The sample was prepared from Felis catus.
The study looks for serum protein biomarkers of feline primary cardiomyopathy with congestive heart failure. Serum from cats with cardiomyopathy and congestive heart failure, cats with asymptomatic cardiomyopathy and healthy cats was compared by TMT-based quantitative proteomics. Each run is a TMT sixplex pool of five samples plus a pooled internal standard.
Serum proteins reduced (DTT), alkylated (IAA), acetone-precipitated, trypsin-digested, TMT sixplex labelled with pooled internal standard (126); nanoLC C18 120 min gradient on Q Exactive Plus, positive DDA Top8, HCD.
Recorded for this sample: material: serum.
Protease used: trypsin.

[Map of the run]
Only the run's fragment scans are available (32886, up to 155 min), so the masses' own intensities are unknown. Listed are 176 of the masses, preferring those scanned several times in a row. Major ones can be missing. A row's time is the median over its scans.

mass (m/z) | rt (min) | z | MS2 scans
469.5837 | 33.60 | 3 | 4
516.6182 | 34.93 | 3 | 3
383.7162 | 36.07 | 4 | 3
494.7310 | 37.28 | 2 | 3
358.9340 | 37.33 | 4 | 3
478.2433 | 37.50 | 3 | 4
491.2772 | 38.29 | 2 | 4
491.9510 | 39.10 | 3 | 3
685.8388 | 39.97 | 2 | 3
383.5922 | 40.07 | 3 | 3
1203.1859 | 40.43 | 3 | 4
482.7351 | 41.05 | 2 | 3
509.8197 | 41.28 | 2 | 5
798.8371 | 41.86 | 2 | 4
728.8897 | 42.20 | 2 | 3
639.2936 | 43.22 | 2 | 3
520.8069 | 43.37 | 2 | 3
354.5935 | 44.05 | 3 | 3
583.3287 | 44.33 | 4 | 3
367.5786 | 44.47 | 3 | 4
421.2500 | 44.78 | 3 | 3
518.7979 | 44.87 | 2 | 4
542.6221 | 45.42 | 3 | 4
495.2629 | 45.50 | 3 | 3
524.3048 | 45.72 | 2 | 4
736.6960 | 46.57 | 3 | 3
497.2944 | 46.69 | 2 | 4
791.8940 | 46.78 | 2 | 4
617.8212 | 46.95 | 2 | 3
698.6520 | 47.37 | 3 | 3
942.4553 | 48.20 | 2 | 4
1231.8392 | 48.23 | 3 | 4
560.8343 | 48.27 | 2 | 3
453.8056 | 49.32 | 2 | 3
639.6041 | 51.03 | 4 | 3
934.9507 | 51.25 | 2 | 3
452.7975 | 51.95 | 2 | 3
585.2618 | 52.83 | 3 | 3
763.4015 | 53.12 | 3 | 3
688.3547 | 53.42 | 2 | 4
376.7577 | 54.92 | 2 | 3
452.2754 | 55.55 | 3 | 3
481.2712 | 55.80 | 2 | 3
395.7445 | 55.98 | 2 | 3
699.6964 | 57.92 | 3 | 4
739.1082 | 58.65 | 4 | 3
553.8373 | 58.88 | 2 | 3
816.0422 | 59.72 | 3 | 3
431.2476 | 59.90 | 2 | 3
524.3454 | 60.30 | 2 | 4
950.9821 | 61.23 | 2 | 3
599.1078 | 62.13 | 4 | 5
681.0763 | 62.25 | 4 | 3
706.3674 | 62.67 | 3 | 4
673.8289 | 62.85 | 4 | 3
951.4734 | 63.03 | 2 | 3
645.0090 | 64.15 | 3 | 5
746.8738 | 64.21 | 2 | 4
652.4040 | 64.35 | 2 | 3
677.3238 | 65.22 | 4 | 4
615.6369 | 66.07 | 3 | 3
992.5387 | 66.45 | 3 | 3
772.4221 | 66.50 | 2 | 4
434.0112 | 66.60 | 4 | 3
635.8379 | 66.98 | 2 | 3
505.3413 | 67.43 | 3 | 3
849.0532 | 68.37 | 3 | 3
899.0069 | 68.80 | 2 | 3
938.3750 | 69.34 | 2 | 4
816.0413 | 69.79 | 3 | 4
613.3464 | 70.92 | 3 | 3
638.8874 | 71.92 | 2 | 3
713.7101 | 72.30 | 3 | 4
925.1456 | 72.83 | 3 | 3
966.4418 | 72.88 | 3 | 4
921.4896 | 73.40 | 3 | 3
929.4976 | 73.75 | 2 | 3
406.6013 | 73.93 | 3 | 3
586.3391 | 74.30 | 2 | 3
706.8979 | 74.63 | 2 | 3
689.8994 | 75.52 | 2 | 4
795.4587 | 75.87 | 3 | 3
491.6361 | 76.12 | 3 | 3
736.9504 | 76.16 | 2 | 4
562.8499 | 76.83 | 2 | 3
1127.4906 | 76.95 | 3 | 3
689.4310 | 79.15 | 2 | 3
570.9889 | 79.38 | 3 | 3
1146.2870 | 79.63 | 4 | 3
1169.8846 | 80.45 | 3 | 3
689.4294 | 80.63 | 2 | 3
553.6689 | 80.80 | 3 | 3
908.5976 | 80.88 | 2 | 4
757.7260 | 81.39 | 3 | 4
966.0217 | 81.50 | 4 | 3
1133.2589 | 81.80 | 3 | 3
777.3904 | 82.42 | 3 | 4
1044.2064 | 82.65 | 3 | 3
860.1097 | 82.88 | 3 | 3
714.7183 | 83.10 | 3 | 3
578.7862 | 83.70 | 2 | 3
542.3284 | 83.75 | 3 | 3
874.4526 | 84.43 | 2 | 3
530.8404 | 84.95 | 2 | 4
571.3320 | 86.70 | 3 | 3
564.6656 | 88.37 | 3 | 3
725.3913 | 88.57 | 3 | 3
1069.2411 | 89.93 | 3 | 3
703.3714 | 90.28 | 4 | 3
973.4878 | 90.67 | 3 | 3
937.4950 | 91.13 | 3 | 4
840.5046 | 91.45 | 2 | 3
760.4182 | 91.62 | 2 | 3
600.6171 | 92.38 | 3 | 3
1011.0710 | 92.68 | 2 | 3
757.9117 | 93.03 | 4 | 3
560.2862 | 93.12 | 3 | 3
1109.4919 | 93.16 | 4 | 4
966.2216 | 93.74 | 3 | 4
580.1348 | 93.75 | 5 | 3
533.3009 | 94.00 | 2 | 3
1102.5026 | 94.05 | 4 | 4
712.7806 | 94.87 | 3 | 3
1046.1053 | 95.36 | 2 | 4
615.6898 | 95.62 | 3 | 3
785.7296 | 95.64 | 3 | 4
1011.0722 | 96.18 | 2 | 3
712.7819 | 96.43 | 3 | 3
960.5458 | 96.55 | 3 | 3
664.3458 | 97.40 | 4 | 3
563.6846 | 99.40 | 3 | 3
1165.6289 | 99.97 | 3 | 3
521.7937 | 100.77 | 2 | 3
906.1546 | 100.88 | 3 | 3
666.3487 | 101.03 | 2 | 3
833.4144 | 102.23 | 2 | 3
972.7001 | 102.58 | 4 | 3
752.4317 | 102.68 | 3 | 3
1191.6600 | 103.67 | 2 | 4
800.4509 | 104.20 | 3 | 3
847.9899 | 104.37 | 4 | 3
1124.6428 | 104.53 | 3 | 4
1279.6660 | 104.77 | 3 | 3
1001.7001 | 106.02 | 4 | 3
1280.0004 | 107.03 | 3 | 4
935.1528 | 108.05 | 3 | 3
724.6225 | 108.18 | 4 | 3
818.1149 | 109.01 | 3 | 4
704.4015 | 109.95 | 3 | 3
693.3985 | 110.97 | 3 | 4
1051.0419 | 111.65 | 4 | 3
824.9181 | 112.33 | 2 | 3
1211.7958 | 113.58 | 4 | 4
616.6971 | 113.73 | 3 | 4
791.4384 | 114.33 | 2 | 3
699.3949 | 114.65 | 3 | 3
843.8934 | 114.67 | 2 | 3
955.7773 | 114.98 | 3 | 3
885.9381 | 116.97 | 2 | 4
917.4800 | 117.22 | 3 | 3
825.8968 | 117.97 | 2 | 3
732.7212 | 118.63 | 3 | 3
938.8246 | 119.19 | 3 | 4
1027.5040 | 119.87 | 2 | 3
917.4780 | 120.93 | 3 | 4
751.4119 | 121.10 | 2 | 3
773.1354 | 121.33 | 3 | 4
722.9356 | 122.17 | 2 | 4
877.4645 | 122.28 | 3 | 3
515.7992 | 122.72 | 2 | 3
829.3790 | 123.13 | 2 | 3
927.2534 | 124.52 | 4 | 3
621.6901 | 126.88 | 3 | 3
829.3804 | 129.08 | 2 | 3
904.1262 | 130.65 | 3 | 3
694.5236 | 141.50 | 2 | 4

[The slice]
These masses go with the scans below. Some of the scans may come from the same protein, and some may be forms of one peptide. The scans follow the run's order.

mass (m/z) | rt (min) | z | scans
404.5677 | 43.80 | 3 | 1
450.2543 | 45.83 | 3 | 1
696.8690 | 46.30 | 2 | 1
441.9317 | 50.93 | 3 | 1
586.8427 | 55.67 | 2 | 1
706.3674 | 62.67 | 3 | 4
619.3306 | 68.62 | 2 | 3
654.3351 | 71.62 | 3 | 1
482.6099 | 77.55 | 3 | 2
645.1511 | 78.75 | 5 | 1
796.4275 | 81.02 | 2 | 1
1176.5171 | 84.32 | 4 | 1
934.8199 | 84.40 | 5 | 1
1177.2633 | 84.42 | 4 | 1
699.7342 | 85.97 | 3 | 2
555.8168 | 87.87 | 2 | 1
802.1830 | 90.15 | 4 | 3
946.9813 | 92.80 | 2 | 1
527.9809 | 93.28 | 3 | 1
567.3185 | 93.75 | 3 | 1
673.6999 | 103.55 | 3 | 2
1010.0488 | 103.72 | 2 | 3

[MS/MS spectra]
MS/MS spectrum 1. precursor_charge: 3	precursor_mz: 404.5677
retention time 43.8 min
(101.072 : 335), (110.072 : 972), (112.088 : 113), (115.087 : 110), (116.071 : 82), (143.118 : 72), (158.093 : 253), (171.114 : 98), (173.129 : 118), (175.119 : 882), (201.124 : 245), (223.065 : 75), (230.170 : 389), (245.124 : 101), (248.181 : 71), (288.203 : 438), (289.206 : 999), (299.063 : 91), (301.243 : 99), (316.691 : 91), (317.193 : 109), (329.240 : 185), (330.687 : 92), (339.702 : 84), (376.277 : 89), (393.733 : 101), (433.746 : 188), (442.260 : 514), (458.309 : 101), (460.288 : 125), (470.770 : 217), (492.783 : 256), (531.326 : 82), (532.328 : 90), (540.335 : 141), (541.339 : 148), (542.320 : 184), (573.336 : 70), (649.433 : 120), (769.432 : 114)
Top hit: GAVTPGRDAVLR, probability 99%
Ions assigned: a2 at 101.072, immonium R-NH3 at 112.088, y1-NH3 at 158.093, y1 at 175.119, y2 at 288.203, y7²⁺ at 393.733, y8-NH3²⁺ at 433.746, y8²⁺ at 442.260, y4 at 458.309, y9²⁺ at 492.783, y10²⁺ at 542.320, y5 at 573.336, y7-NH3 at 769.432

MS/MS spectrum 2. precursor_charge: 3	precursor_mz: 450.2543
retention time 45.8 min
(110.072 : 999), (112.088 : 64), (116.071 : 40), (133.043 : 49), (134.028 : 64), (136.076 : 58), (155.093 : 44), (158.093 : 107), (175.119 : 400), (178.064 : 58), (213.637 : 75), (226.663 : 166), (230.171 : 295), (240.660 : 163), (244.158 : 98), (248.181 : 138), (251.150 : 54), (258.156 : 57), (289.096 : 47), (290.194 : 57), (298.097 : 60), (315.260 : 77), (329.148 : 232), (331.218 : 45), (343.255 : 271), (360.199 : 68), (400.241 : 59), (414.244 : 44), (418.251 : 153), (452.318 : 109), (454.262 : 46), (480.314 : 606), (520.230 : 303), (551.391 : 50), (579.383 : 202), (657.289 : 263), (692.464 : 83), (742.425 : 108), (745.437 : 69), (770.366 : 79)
Top hit: (+229.16)-LHVLHC(+57.02)QGR, probability 99%
Ions assigned: immonium H at 110.072, immonium R-NH3 at 112.088, immonium C(cam) at 133.043, y1-NH3 at 158.093, y1 at 175.119, tag ion at 230.171, b2²⁺ at 240.660, int(LH) at 251.150, int(C(+57.02)Q) at 289.096, b3²⁺ at 290.194, int(HC(+57.02)) at 298.097, a1 at 315.260, y5²⁺ at 329.148, b1 at 343.255, y3 at 360.199, a2 at 452.318, b2 at 480.314, y4 at 520.230, a3 at 551.391, b3 at 579.383, y5 at 657.289, b4 at 692.464, y6 at 770.366

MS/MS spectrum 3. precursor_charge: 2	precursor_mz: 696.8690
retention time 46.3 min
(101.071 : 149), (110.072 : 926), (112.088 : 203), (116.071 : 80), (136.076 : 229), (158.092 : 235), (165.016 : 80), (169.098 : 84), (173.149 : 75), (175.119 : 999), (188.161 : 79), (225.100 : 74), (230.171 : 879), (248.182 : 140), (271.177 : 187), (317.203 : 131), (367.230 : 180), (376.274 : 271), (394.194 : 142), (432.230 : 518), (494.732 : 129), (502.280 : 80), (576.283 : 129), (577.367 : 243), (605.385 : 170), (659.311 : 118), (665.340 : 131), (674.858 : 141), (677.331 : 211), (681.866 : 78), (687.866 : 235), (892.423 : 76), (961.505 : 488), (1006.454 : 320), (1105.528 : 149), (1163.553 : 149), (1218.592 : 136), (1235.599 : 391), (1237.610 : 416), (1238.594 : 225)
Top hit: (+229.16)-SDSGTQSNVLR, probability 99%
Ions assigned: immonium Q at 101.071, immonium R-NH3 at 112.088, y1-NH3 at 158.092, y1 at 175.119, tag ion at 230.171, y2-NH3 at 271.177, b1 at 317.203, b2 at 432.230, b4 at 576.283, b5 at 677.331, precursor-H2O²⁺ at 687.866, b7 at 892.423, y9 at 961.505, b8 at 1006.454, b9 at 1105.528

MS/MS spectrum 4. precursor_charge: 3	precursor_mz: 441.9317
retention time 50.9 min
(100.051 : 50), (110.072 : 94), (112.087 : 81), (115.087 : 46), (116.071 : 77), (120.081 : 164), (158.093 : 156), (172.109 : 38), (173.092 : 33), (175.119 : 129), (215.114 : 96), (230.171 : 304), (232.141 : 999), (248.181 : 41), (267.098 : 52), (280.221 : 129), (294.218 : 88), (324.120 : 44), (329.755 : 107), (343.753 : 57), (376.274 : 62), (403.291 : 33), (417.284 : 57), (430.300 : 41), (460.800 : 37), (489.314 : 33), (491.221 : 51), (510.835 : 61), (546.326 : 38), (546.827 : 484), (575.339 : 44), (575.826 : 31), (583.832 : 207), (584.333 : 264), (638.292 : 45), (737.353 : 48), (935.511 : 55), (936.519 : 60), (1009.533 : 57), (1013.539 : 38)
Top hit: (+229.16)-K(+229.16)VFSGDGR, probability 99%
Ions assigned: immonium R-NH3 at 112.087, immonium F at 120.081, y1-NH3 at 158.093, y1 at 175.119, y2-NH3 at 215.114, tag ion at 230.171, y2 at 232.141, b1²⁺ at 294.218, b2²⁺ at 343.753, b3²⁺ at 417.284, b4²⁺ at 460.800, b5²⁺ at 489.314, y5 at 491.221, b6²⁺ at 546.827, b7²⁺ at 575.339, y6 at 638.292, y7 at 737.353

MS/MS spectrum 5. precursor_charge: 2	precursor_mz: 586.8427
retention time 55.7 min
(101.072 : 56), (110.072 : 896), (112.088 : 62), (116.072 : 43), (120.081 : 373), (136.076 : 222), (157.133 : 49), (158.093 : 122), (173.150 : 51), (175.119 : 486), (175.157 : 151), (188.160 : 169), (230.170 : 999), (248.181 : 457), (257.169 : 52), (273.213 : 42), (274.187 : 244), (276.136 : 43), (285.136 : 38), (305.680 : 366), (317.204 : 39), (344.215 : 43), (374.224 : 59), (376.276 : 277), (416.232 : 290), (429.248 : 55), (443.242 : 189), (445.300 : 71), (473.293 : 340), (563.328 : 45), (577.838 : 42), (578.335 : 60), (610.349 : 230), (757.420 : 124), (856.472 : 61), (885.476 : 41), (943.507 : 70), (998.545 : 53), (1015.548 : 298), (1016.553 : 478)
Top hit: (+229.16)-SGVHFQLR, probability 99%
Ions assigned: immonium Q at 101.072, immonium H at 110.072, immonium R-NH3 at 112.088, immonium F at 120.081, y1-NH3 at 158.093, y1 at 175.119, tag ion at 230.170, int(FQ) at 276.136, int(HF) at 285.136, b4²⁺ at 305.680, b1 at 317.204, b2 at 374.224, b6²⁺ at 443.242, a3 at 445.300, b3 at 473.293, y4 at 563.328, precursor-H2O²⁺ at 577.838, precursor-NH3²⁺ at 578.335, b4 at 610.349, b5 at 757.420, y7 at 856.472, b6 at 885.476

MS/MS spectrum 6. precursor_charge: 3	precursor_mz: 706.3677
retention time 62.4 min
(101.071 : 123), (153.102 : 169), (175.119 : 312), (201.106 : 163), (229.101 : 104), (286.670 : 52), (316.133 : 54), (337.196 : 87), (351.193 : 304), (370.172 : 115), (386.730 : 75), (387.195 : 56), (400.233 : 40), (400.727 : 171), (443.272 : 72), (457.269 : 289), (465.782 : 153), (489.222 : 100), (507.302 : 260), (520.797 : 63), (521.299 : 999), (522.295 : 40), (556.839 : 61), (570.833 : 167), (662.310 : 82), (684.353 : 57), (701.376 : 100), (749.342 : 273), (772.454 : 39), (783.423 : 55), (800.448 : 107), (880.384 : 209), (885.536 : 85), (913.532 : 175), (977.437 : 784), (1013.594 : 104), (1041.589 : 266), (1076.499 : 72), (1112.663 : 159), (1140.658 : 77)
Top hit: (+229.16)-RGEEVLQVPMSSTSPDR, probability 99%
Ions assigned: immonium Q at 101.071, y1 at 175.119, int(PM-CO) at 201.106, int(PM) at 229.101, b3²⁺ at 286.670, int(PMS) at 316.133, b4²⁺ at 351.193, y3-NH3 at 370.172, y3 at 387.195, b5²⁺ at 400.727, b6²⁺ at 457.269, y9²⁺ at 489.222, b7²⁺ at 521.299, b8²⁺ at 570.833, y6 at 662.310, b4-NH3 at 684.353, b4 at 701.376, y7 at 749.342, a5 at 772.454, b5-NH3 at 783.423, b5 at 800.448, y8 at 880.384, a6 at 885.536, b6 at 913.532, y9 at 977.437, a7 at 1013.594, b7 at 1041.589, y10 at 1076.499, a8 at 1112.663, b8 at 1140.658

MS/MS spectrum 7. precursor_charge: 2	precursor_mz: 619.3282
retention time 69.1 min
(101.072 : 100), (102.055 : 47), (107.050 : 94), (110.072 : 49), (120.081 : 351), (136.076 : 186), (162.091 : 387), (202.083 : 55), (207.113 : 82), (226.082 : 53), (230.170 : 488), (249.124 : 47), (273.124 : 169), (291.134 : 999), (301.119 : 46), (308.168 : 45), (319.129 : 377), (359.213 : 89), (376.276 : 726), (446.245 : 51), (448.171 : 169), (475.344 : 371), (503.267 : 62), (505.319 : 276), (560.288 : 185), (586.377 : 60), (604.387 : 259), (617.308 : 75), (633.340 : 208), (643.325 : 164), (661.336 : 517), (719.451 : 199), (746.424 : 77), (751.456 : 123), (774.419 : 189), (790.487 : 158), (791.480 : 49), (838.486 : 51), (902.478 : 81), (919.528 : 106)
Top hit: (+229.16)-ESASLMVDR at M+1, probability 45%
Ions assigned: immonium E at 102.055, tag ion at 230.170, y2-NH3 at 273.124, y5-H2O²⁺ at 308.168, b1 at 359.213, b2 at 446.245, y5 at 633.340

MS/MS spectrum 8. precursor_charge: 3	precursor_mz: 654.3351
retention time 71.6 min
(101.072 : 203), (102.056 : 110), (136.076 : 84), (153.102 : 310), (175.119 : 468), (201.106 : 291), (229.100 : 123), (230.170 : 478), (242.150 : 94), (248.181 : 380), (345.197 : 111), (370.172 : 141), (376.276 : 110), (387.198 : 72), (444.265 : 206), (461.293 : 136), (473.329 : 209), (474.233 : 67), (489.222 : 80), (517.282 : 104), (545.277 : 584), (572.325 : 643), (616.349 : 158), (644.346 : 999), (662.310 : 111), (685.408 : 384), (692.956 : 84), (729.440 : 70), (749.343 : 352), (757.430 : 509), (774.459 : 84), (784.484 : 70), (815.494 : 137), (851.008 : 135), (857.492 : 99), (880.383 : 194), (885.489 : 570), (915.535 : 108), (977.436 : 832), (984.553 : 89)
Relative to scan 6, this peptide measures about 156.10 Da lighter. Recurring here: scan 6's y1, y3, y6, y7, y8, y9 and y9²⁺. Shifted by that mass: that scan's b4 to 545.277 (b3 here), b5 to 644.346 (b4 here), b6 to 757.430 (b5 here), b7 to 885.489 (b6 here), b8 to 984.553 (b7 here).
Top hit: (+229.16)-GEEVLQVPMSSTSPDR, probability 99%
Ions assigned: immonium Q at 101.072, immonium E at 102.056, y1 at 175.119, int(PM-CO) at 201.106, int(PM) at 229.100, tag ion at 230.170, int(LQ) at 242.150, y3-NH3 at 370.172, y3 at 387.198, y4 at 474.233, y9²⁺ at 489.222, a3 at 517.282, b3 at 545.277, a4 at 616.349, b4 at 644.346, y6 at 662.310, a5 at 729.440, y7 at 749.343, b5 at 757.430, a6 at 857.492, y8 at 880.383, b6 at 885.489, y9 at 977.436, b7 at 984.553

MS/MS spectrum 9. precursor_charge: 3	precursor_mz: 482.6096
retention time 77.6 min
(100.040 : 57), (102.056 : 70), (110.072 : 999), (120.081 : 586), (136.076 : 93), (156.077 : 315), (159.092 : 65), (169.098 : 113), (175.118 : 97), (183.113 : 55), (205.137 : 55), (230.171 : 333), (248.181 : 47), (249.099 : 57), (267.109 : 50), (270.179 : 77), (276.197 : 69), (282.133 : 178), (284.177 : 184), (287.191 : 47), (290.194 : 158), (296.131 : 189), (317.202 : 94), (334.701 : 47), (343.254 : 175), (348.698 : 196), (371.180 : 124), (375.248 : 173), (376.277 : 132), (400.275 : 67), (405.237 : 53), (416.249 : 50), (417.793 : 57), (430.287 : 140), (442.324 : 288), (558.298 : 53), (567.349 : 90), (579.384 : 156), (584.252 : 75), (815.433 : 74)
Top hit: (+229.16)-LVHLGLPAMEH, probability 99%
Ions assigned: immonium E at 102.056, immonium H at 110.072, y1 at 156.077, int(PA) at 169.098, tag ion at 230.171, y2-H2O at 267.109, b3²⁺ at 290.194, b1 at 343.254, b5²⁺ at 375.248, b2 at 442.324, b3 at 579.384, y5 at 584.252

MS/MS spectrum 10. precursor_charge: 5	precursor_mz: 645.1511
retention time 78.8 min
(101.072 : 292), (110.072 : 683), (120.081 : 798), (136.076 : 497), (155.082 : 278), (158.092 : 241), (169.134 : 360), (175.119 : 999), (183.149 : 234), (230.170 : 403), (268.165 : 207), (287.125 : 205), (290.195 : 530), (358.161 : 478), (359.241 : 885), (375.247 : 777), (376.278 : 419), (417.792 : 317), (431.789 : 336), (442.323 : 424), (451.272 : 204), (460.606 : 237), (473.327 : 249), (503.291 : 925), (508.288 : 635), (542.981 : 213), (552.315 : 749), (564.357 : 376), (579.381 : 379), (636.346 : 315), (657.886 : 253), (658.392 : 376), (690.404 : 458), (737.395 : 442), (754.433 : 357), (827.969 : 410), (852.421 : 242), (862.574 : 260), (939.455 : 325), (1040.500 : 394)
Against scan 9, this peptide measures about 1775.91 Da heavier. Recurring here: that scan's b2, b3, b3²⁺ and b5²⁺.
Top hit: (+229.16)-LVHLGLPAM(+15.99)EHQFPLGPVTSDTQGLYR, probability 85%
Ions assigned: immonium Q at 101.072, immonium H at 110.072, immonium F at 120.081, immonium Y at 136.076, int(GP) at 155.082, y1-NH3 at 158.092, y1 at 175.119, tag ion at 230.170, int(GLP) at 268.165, b3²⁺ at 290.195, b5²⁺ at 375.247, b6²⁺ at 431.789, b2 at 442.323, y3 at 451.272, y4 at 508.288, b3 at 579.381, y5 at 636.346, y6 at 737.395, y7 at 852.421, b6 at 862.574, y8 at 939.455, y9 at 1040.500

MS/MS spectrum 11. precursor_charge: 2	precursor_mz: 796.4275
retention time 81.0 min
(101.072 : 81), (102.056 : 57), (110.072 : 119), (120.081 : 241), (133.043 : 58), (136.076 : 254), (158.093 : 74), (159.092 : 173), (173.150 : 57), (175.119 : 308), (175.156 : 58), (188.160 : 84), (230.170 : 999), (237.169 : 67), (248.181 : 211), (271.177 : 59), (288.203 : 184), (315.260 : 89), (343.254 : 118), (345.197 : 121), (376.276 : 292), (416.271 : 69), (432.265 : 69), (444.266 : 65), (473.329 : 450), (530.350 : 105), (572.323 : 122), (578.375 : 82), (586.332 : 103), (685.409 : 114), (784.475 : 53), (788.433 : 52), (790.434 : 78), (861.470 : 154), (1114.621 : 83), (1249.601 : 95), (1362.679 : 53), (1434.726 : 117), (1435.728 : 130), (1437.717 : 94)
Top hit: (+229.16)-LGMSTAAWQEIR, probability 90%
Ions assigned: immonium Q at 101.072, immonium E at 102.056, y1-NH3 at 158.093, immonium W at 159.092, y1 at 175.119, tag ion at 230.170, y2-NH3 at 271.177, y2 at 288.203, a1 at 315.260, b1 at 343.254, b6 at 790.434, b7 at 861.470, y11 at 1249.601

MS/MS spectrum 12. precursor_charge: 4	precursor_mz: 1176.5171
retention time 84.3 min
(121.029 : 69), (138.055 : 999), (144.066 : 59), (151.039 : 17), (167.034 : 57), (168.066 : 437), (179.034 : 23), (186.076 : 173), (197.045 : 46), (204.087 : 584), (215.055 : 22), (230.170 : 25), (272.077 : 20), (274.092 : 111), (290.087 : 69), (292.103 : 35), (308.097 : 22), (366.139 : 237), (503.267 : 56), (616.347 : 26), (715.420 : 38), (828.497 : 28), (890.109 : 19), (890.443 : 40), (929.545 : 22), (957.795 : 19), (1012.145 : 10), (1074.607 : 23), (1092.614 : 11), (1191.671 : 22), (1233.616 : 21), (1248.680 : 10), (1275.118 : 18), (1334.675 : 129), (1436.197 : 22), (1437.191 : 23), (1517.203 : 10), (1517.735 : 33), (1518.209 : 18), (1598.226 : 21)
Top hit: (+229.16)-SADLVLTYVGPQHVGNYSC(+57.02)R plus an N-glycan near 2238 Da; its composition is open, probability 90%
Ions assigned: ox HexNAc fragment at 138.055, ox HexNAc fragment at 144.066, ox HexNAc-2H2O at 168.066, ox HexNAc-H2O at 186.076, ox HexNAc at 204.087, tag ion at 230.170, ox NeuAc-H2O at 274.092, ox NeuAc at 292.103, ox HexHexNAc at 366.139, b3 at 503.267, b4 at 616.347, b5 at 715.420, b6 at 828.497, Y1³⁺ at 890.109, Y1³⁺+i at 890.443, b7 at 929.545, Y2³⁺ at 957.795, b8-H2O at 1074.607, b8 at 1092.614, b9 at 1191.671, b10 at 1248.680, Y1²⁺ at 1334.675, Y2²⁺ at 1436.197, Y3²⁺ at 1517.203, Y4²⁺ at 1598.226

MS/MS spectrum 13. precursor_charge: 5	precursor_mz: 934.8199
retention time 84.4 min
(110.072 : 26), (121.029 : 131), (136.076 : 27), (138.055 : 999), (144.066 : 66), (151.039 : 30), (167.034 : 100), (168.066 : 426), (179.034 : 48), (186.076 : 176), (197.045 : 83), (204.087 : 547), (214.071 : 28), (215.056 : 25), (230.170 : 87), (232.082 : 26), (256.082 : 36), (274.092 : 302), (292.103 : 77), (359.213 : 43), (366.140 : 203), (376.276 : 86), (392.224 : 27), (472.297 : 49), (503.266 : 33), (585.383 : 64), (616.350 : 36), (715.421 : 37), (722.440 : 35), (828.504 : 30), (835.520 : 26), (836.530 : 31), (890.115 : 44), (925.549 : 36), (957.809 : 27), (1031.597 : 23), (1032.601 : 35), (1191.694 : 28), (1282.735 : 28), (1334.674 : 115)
Top hit: (+229.16)-SADLVLTYVGPQHVGNYSC(+57.02)R plus an N-glycan near 2205 Da; its composition is open, probability 90%
Ions assigned: immonium H at 110.072, immonium Y at 136.076, ox HexNAc fragment at 138.055, ox HexNAc fragment at 144.066, ox HexNAc-2H2O at 168.066, ox HexNAc-H2O at 186.076, ox HexNAc at 204.087, tag ion at 230.170, ox NeuAc-H2O at 274.092, ox NeuAc at 292.103, ox HexHexNAc at 366.140, b3 at 503.266, b4 at 616.350, b5 at 715.421, b6 at 828.504, Y1³⁺ at 890.115, Y2³⁺ at 957.809, b9 at 1191.694, Y1²⁺ at 1334.674

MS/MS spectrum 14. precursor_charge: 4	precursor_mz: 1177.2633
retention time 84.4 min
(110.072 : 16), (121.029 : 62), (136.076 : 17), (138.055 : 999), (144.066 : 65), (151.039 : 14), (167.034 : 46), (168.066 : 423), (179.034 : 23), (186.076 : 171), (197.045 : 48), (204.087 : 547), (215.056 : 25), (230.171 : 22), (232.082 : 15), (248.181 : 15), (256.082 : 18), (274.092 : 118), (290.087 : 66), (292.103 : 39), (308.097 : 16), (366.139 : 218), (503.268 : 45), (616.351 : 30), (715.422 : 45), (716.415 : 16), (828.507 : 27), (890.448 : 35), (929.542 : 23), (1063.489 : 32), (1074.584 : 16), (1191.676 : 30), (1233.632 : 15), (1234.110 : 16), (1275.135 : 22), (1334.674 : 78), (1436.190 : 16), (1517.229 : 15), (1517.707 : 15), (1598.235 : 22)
Top hit: (+229.16)-SADLVLTYVGPQHVGNYSC(+57.02)R carrying about 2239 Da of N-glycan of unsettled composition, taking the precursor as the M+2 isotope peak, probability 90%
Ions assigned: immonium H at 110.072, immonium Y at 136.076, ox HexNAc fragment at 138.055, ox HexNAc fragment at 144.066, ox HexNAc-2H2O at 168.066, ox HexNAc-H2O at 186.076, ox HexNAc at 204.087, tag ion at 230.171, ox HexHexNAc at 366.139, b3 at 503.268, b4 at 616.351, b5 at 715.422, b6 at 828.507, b7 at 929.542, b8-H2O at 1074.584, b9 at 1191.676, Y1²⁺ at 1334.674, Y2²⁺ at 1436.190, Y3²⁺ at 1517.229, Y4²⁺ at 1598.235

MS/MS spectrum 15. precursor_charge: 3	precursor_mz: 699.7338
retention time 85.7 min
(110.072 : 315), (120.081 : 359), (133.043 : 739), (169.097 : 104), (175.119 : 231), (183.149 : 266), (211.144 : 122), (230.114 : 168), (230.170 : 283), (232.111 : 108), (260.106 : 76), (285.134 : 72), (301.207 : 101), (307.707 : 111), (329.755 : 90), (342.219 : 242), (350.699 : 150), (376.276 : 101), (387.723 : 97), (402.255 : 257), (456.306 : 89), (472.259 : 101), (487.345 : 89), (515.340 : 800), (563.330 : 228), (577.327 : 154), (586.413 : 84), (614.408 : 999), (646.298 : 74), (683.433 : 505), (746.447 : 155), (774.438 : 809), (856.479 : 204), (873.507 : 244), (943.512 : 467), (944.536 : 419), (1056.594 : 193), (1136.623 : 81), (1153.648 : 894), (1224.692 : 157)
Against scan 5, this peptide measures about 924.51 Da heavier. Recurring here: that scan's y1, y4 and y7.
Top hit: (+229.16)-ATLVC(+57.02)VAPLSGVHFQLR, probability 99%
Ions assigned: immonium H at 110.072, immonium F at 120.081, immonium C(cam) at 133.043, int(AP) at 169.097, y1 at 175.119, int(PL-CO) at 183.149, int(PL) at 211.144, tag ion at 230.170, int(VC(+57.02)-CO) at 232.111, int(VC(+57.02)) at 260.106, int(HF) at 285.134, b1 at 301.207, y5²⁺ at 350.699, b2 at 402.255, y8²⁺ at 472.259, a3 at 487.345, b3 at 515.340, y4 at 563.330, y10²⁺ at 577.327, a4 at 586.413, b4 at 614.408, a5 at 746.447, b5 at 774.438, y7 at 856.479, b6 at 873.507, y8 at 943.512, b7 at 944.536, y9 at 1056.594, y10-NH3 at 1136.623, y10 at 1153.648, y11 at 1224.692

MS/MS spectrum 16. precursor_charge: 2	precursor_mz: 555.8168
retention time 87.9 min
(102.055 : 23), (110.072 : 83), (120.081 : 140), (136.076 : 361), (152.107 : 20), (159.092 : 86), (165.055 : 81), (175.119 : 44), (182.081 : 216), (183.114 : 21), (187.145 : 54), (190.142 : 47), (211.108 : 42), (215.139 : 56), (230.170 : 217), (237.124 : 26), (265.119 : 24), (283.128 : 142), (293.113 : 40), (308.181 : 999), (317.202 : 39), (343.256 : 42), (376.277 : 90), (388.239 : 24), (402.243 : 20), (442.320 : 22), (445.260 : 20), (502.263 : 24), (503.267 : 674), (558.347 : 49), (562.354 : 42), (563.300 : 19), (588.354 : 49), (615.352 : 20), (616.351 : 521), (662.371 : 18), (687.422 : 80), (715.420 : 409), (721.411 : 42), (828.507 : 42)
Top hit: (+229.16)-SADLVLTY, probability 99%
Ions assigned: immonium Y at 136.076, y1 at 182.081, int(LT-CO) at 187.145, int(LT) at 215.139, tag ion at 230.170, y2-H2O at 265.119, y2 at 283.128, b1 at 317.202, b2 at 388.239, b3 at 503.267, a4 at 588.354, b4 at 616.351, a5 at 687.422, b5 at 715.420, b6 at 828.507

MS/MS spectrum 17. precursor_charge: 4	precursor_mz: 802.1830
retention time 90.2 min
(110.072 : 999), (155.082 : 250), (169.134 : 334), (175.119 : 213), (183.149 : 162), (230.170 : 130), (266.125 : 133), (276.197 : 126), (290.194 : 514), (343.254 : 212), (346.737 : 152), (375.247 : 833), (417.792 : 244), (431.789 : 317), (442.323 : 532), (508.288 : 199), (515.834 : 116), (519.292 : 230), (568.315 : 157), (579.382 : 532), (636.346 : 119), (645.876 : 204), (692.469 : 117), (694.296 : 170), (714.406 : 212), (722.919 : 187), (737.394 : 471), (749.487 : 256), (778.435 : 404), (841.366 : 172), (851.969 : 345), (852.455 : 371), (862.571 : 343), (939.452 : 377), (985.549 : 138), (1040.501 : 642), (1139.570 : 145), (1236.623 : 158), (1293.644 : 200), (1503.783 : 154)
Relative to scan 10, this peptide measures about 16.02 Da lighter. Recurring here: that scan's b6, b6²⁺, y1, y4, y5, y6, y8 and y9.
Top hit: (+229.16)-LVHLGLPAMEHQFPLGPVTSDTQGLYR, probability 99%
Ions assigned: immonium H at 110.072, int(GP) at 155.082, y1 at 175.119, tag ion at 230.170, int(HQ) at 266.125, b3²⁺ at 290.194, b1 at 343.254, b4²⁺ at 346.737, b5²⁺ at 375.247, b6²⁺ at 431.789, b2 at 442.323, y4 at 508.288, b8²⁺ at 515.834, b12³⁺ at 519.292, b13³⁺ at 568.315, b3 at 579.382, y5 at 636.346, b10²⁺ at 645.876, b4 at 692.469, int(PAMEHQ) at 694.296, b11²⁺ at 714.406, y6 at 737.394, b5 at 749.487, b12²⁺ at 778.435, b13²⁺ at 851.969, b6 at 862.571, y8 at 939.452, b16²⁺ at 985.549, y9 at 1040.501, y10 at 1139.570, y11 at 1236.623, y12 at 1293.644, y14 at 1503.783

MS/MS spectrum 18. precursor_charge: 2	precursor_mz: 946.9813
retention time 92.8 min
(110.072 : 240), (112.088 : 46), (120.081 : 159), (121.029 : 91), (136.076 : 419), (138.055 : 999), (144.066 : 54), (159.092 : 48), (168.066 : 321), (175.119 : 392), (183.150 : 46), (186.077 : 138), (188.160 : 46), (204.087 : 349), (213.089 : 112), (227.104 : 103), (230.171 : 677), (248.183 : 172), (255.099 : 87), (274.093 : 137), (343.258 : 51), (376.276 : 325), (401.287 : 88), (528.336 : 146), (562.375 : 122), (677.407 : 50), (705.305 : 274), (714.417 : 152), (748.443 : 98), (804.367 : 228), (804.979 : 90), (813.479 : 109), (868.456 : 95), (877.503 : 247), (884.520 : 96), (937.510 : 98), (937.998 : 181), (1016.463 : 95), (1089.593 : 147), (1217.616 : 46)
Top hit: (+229.16)-C(+57.02)EGQ(+0.98)VPDVTFELLR, probability 50%
Ions assigned: immonium R-NH3 at 112.088, immonium F at 120.081, y1 at 175.119, tag ion at 230.171, y3 at 401.287, y5 at 677.407, b4 at 705.305, b5 at 804.367, y7 at 877.503, precursor-H2O²⁺ at 937.998, b7 at 1016.463, y9 at 1089.593

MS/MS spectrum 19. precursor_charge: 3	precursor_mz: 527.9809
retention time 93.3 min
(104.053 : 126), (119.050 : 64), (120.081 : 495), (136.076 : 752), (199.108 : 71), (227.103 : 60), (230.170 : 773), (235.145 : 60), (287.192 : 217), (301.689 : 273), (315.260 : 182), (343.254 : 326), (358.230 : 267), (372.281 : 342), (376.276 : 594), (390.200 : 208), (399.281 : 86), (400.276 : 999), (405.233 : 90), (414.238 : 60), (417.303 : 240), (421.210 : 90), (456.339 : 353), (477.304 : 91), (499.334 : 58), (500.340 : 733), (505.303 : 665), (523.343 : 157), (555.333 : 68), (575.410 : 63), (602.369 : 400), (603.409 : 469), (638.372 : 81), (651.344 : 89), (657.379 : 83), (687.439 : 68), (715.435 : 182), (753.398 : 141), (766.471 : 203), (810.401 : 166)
Top hit: (+229.16)-ILFYVDPEK(+229.16), probability 98%
Ions assigned: immonium F at 120.081, immonium Y at 136.076, tag ion at 230.170, y3²⁺ at 301.689, a1 at 315.260, b1 at 343.254, y1 at 376.276, b2 at 456.339, a3 at 575.410, y3 at 602.369, b3 at 603.409, b4 at 766.471

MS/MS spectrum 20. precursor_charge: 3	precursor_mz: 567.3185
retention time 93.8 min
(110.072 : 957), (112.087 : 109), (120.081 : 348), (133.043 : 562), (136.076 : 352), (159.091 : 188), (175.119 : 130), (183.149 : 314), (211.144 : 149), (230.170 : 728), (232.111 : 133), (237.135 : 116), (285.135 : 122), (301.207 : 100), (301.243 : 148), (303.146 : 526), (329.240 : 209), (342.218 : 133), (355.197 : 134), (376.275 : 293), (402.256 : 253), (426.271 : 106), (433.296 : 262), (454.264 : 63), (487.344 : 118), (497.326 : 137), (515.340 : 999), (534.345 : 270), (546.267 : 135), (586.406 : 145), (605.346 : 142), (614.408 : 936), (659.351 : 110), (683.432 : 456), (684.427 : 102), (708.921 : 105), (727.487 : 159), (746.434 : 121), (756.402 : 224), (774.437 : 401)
Relative to scan 15, this peptide measures about 397.25 Da lighter. Recurring here: scan 15's b1, b2, b3, b4 and b5. Shifted by that mass: scan 15's y8 to 546.267 (y5 here), y9 to 659.351 (y6 here), y10 to 756.402 (y7 here).
Top hit: (+229.16)-ATLVC(+57.02)VAPLSGVHF, probability 99%
Ions assigned: immonium H at 110.072, immonium F at 120.081, immonium C(cam) at 133.043, int(PL-CO) at 183.149, int(PL) at 211.144, tag ion at 230.170, int(VH) at 237.135, y2-H2O at 285.135, b1 at 301.207, y2 at 303.146, int(PLSG) at 355.197, b2 at 402.256, int(PLSGV) at 454.264, a3 at 487.344, b3-H2O at 497.326, b3 at 515.340, y5 at 546.267, b4 at 614.408, y6 at 659.351, y7 at 756.402, b5 at 774.437

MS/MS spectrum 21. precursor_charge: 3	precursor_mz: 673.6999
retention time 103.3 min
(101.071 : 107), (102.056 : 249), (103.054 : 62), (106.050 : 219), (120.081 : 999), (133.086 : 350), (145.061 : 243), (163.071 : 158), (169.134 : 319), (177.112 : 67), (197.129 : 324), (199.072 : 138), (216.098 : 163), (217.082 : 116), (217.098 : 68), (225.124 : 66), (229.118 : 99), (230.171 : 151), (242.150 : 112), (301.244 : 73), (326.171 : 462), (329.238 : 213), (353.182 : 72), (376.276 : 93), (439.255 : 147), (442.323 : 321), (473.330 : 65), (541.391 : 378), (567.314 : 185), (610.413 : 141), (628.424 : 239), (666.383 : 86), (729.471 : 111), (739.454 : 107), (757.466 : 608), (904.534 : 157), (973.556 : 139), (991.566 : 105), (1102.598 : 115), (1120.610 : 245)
Top hit: (+229.16)-VLVSEFSEPVELQVAGS, probability 99%
Ions assigned: immonium Q at 101.071, immonium E at 102.056, y1 at 106.050, immonium F at 120.081, y2-H2O at 145.061, y2 at 163.071, int(PV-CO) at 169.134, int(PV) at 197.129, int(SE-H2O) at 199.072, y3-H2O at 216.098, int(SE) at 217.082, int(VE) at 229.118, tag ion at 230.171, int(LQ) at 242.150, a1 at 301.244, int(EPV) at 326.171, b1 at 329.238, int(PVEL) at 439.255, b2 at 442.323, b3 at 541.391, int(PVELQ) at 567.314, b4-H2O at 610.413, b4 at 628.424, int(PVELQV) at 666.383, a5 at 729.471, b5-H2O at 739.454, b5 at 757.466, b6 at 904.534, b7-H2O at 973.556, b7 at 991.566, b8-H2O at 1102.598, b8 at 1120.610

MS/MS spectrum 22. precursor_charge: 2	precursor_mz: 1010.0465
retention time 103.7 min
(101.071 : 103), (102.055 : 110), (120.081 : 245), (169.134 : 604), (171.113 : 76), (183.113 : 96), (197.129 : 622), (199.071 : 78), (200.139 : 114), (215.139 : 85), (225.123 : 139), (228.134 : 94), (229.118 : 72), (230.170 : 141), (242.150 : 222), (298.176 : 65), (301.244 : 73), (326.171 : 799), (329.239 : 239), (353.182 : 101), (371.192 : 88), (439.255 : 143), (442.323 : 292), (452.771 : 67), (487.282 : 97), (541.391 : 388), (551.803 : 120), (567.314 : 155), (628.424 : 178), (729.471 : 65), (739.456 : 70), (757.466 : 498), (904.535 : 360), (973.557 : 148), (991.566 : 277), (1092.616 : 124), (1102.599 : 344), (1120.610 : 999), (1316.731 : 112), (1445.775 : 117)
The same neutral mass as scan 21, at another charge and at about the same time. Recurring here: scan 21's b1, b2, b3, b4, b5, b6, b7 and b8.
Top hit: (+229.16)-VLVSEFSEPVELQVAGS, probability 99%
Ions assigned: immonium Q at 101.071, immonium E at 102.055, immonium F at 120.081, int(PV-CO) at 169.134, int(VA) at 171.113, int(PV) at 197.129, int(QV-CO) at 200.139, int(QV) at 228.134, int(VE) at 229.118, tag ion at 230.170, int(LQ) at 242.150, a1 at 301.244, int(EPV) at 326.171, b1 at 329.239, int(ELQ-H2O) at 353.182, int(ELQ) at 371.192, int(PVEL) at 439.255, b2 at 442.323, b3 at 541.391, int(PVELQ) at 567.314, b4 at 628.424, a5 at 729.471, b5-H2O at 739.456, b5 at 757.466, b6 at 904.535, b7-H2O at 973.557, b7 at 991.566, a8 at 1092.616, b8-H2O at 1102.599, b8 at 1120.610, b10 at 1316.731, b11 at 1445.775

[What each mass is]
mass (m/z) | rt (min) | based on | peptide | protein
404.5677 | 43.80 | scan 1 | GAVTPGRDAVLR | A1BG
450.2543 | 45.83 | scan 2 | (+229.16)-LHVLHC(+57.02)QGR | Complement component C7 (A0ABI7YWA4)
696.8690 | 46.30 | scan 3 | (+229.16)-SDSGTQSNVLR | Complement component C7 (A0ABI7YWA4)
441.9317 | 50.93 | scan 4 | (+229.16)-K(+229.16)VFSGDGR | Complement component C7 (A0ABI7YWA4)
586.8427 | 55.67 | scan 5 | (+229.16)-SGVHFQLR | A1BG
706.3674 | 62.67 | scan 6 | (+229.16)-RGEEVLQVPMSSTSPDR | A1BG
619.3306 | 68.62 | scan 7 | (+229.16)-ESASLMVDR at M+1 (only a guess) | Complement C2 (A0ABI7YSI3), if the peptide is right
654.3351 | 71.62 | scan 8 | (+229.16)-GEEVLQVPMSSTSPDR | A1BG
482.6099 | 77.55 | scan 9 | (+229.16)-LVHLGLPAMEH | A1BG
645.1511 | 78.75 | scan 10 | (+229.16)-LVHLGLPAM(+15.99)EHQFPLGPVTSDTQGLYR | A1BG
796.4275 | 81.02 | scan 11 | (+229.16)-LGMSTAAWQEIR | Complement C2 (A0ABI7YSI3)
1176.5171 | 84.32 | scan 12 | (+229.16)-SADLVLTYVGPQHVGNYSC(+57.02)R, glycosylated (about 2238 Da of glycan, composition uncertain) | A1BG
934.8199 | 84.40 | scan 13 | (+229.16)-SADLVLTYVGPQHVGNYSC(+57.02)R with an N-glycan of about 2205 Da, composition not settled | A1BG
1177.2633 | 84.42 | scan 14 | (+229.16)-SADLVLTYVGPQHVGNYSC(+57.02)R, glycosylated (about 2239 Da of glycan, composition uncertain), taking the precursor as the M+2 isotope peak | A1BG
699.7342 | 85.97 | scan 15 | (+229.16)-ATLVC(+57.02)VAPLSGVHFQLR | A1BG
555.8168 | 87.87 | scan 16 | (+229.16)-SADLVLTY | A1BG
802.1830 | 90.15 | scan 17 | (+229.16)-LVHLGLPAMEHQFPLGPVTSDTQGLYR | A1BG
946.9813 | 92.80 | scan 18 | (+229.16)-C(+57.02)EGQ(+0.98)VPDVTFELLR (uncertain) | A1BG, if the peptide is right
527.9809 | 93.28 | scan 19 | (+229.16)-ILFYVDPEK(+229.16) | Complement component C7 (A0ABI7YWA4)
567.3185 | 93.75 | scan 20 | (+229.16)-ATLVC(+57.02)VAPLSGVHF | A1BG
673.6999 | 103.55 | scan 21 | (+229.16)-VLVSEFSEPVELQVAGS | A1BG
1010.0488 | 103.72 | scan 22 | (+229.16)-VLVSEFSEPVELQVAGS | A1BG

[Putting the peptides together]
- Scans 1, 5, 6, 8, 9, 10, 12, 13, 14, 15, 16, 17, 20, 21 and 22: 11 peptides of Ig-like domain-containing protein (A1BG, A0ABI8APP3). These scans cover residues 69-95, 232-265, 419-430, 460-479 and 487-503 of its 503 residues. Scan 18 may belong here too.
- Scans 2, 3, 4 and 19: 4 peptides of Complement component C7 (C7, A0ABI7YWA4). These scans cover residues 188-195, 336-344, 383-393 and 795-803 of its 893 residues.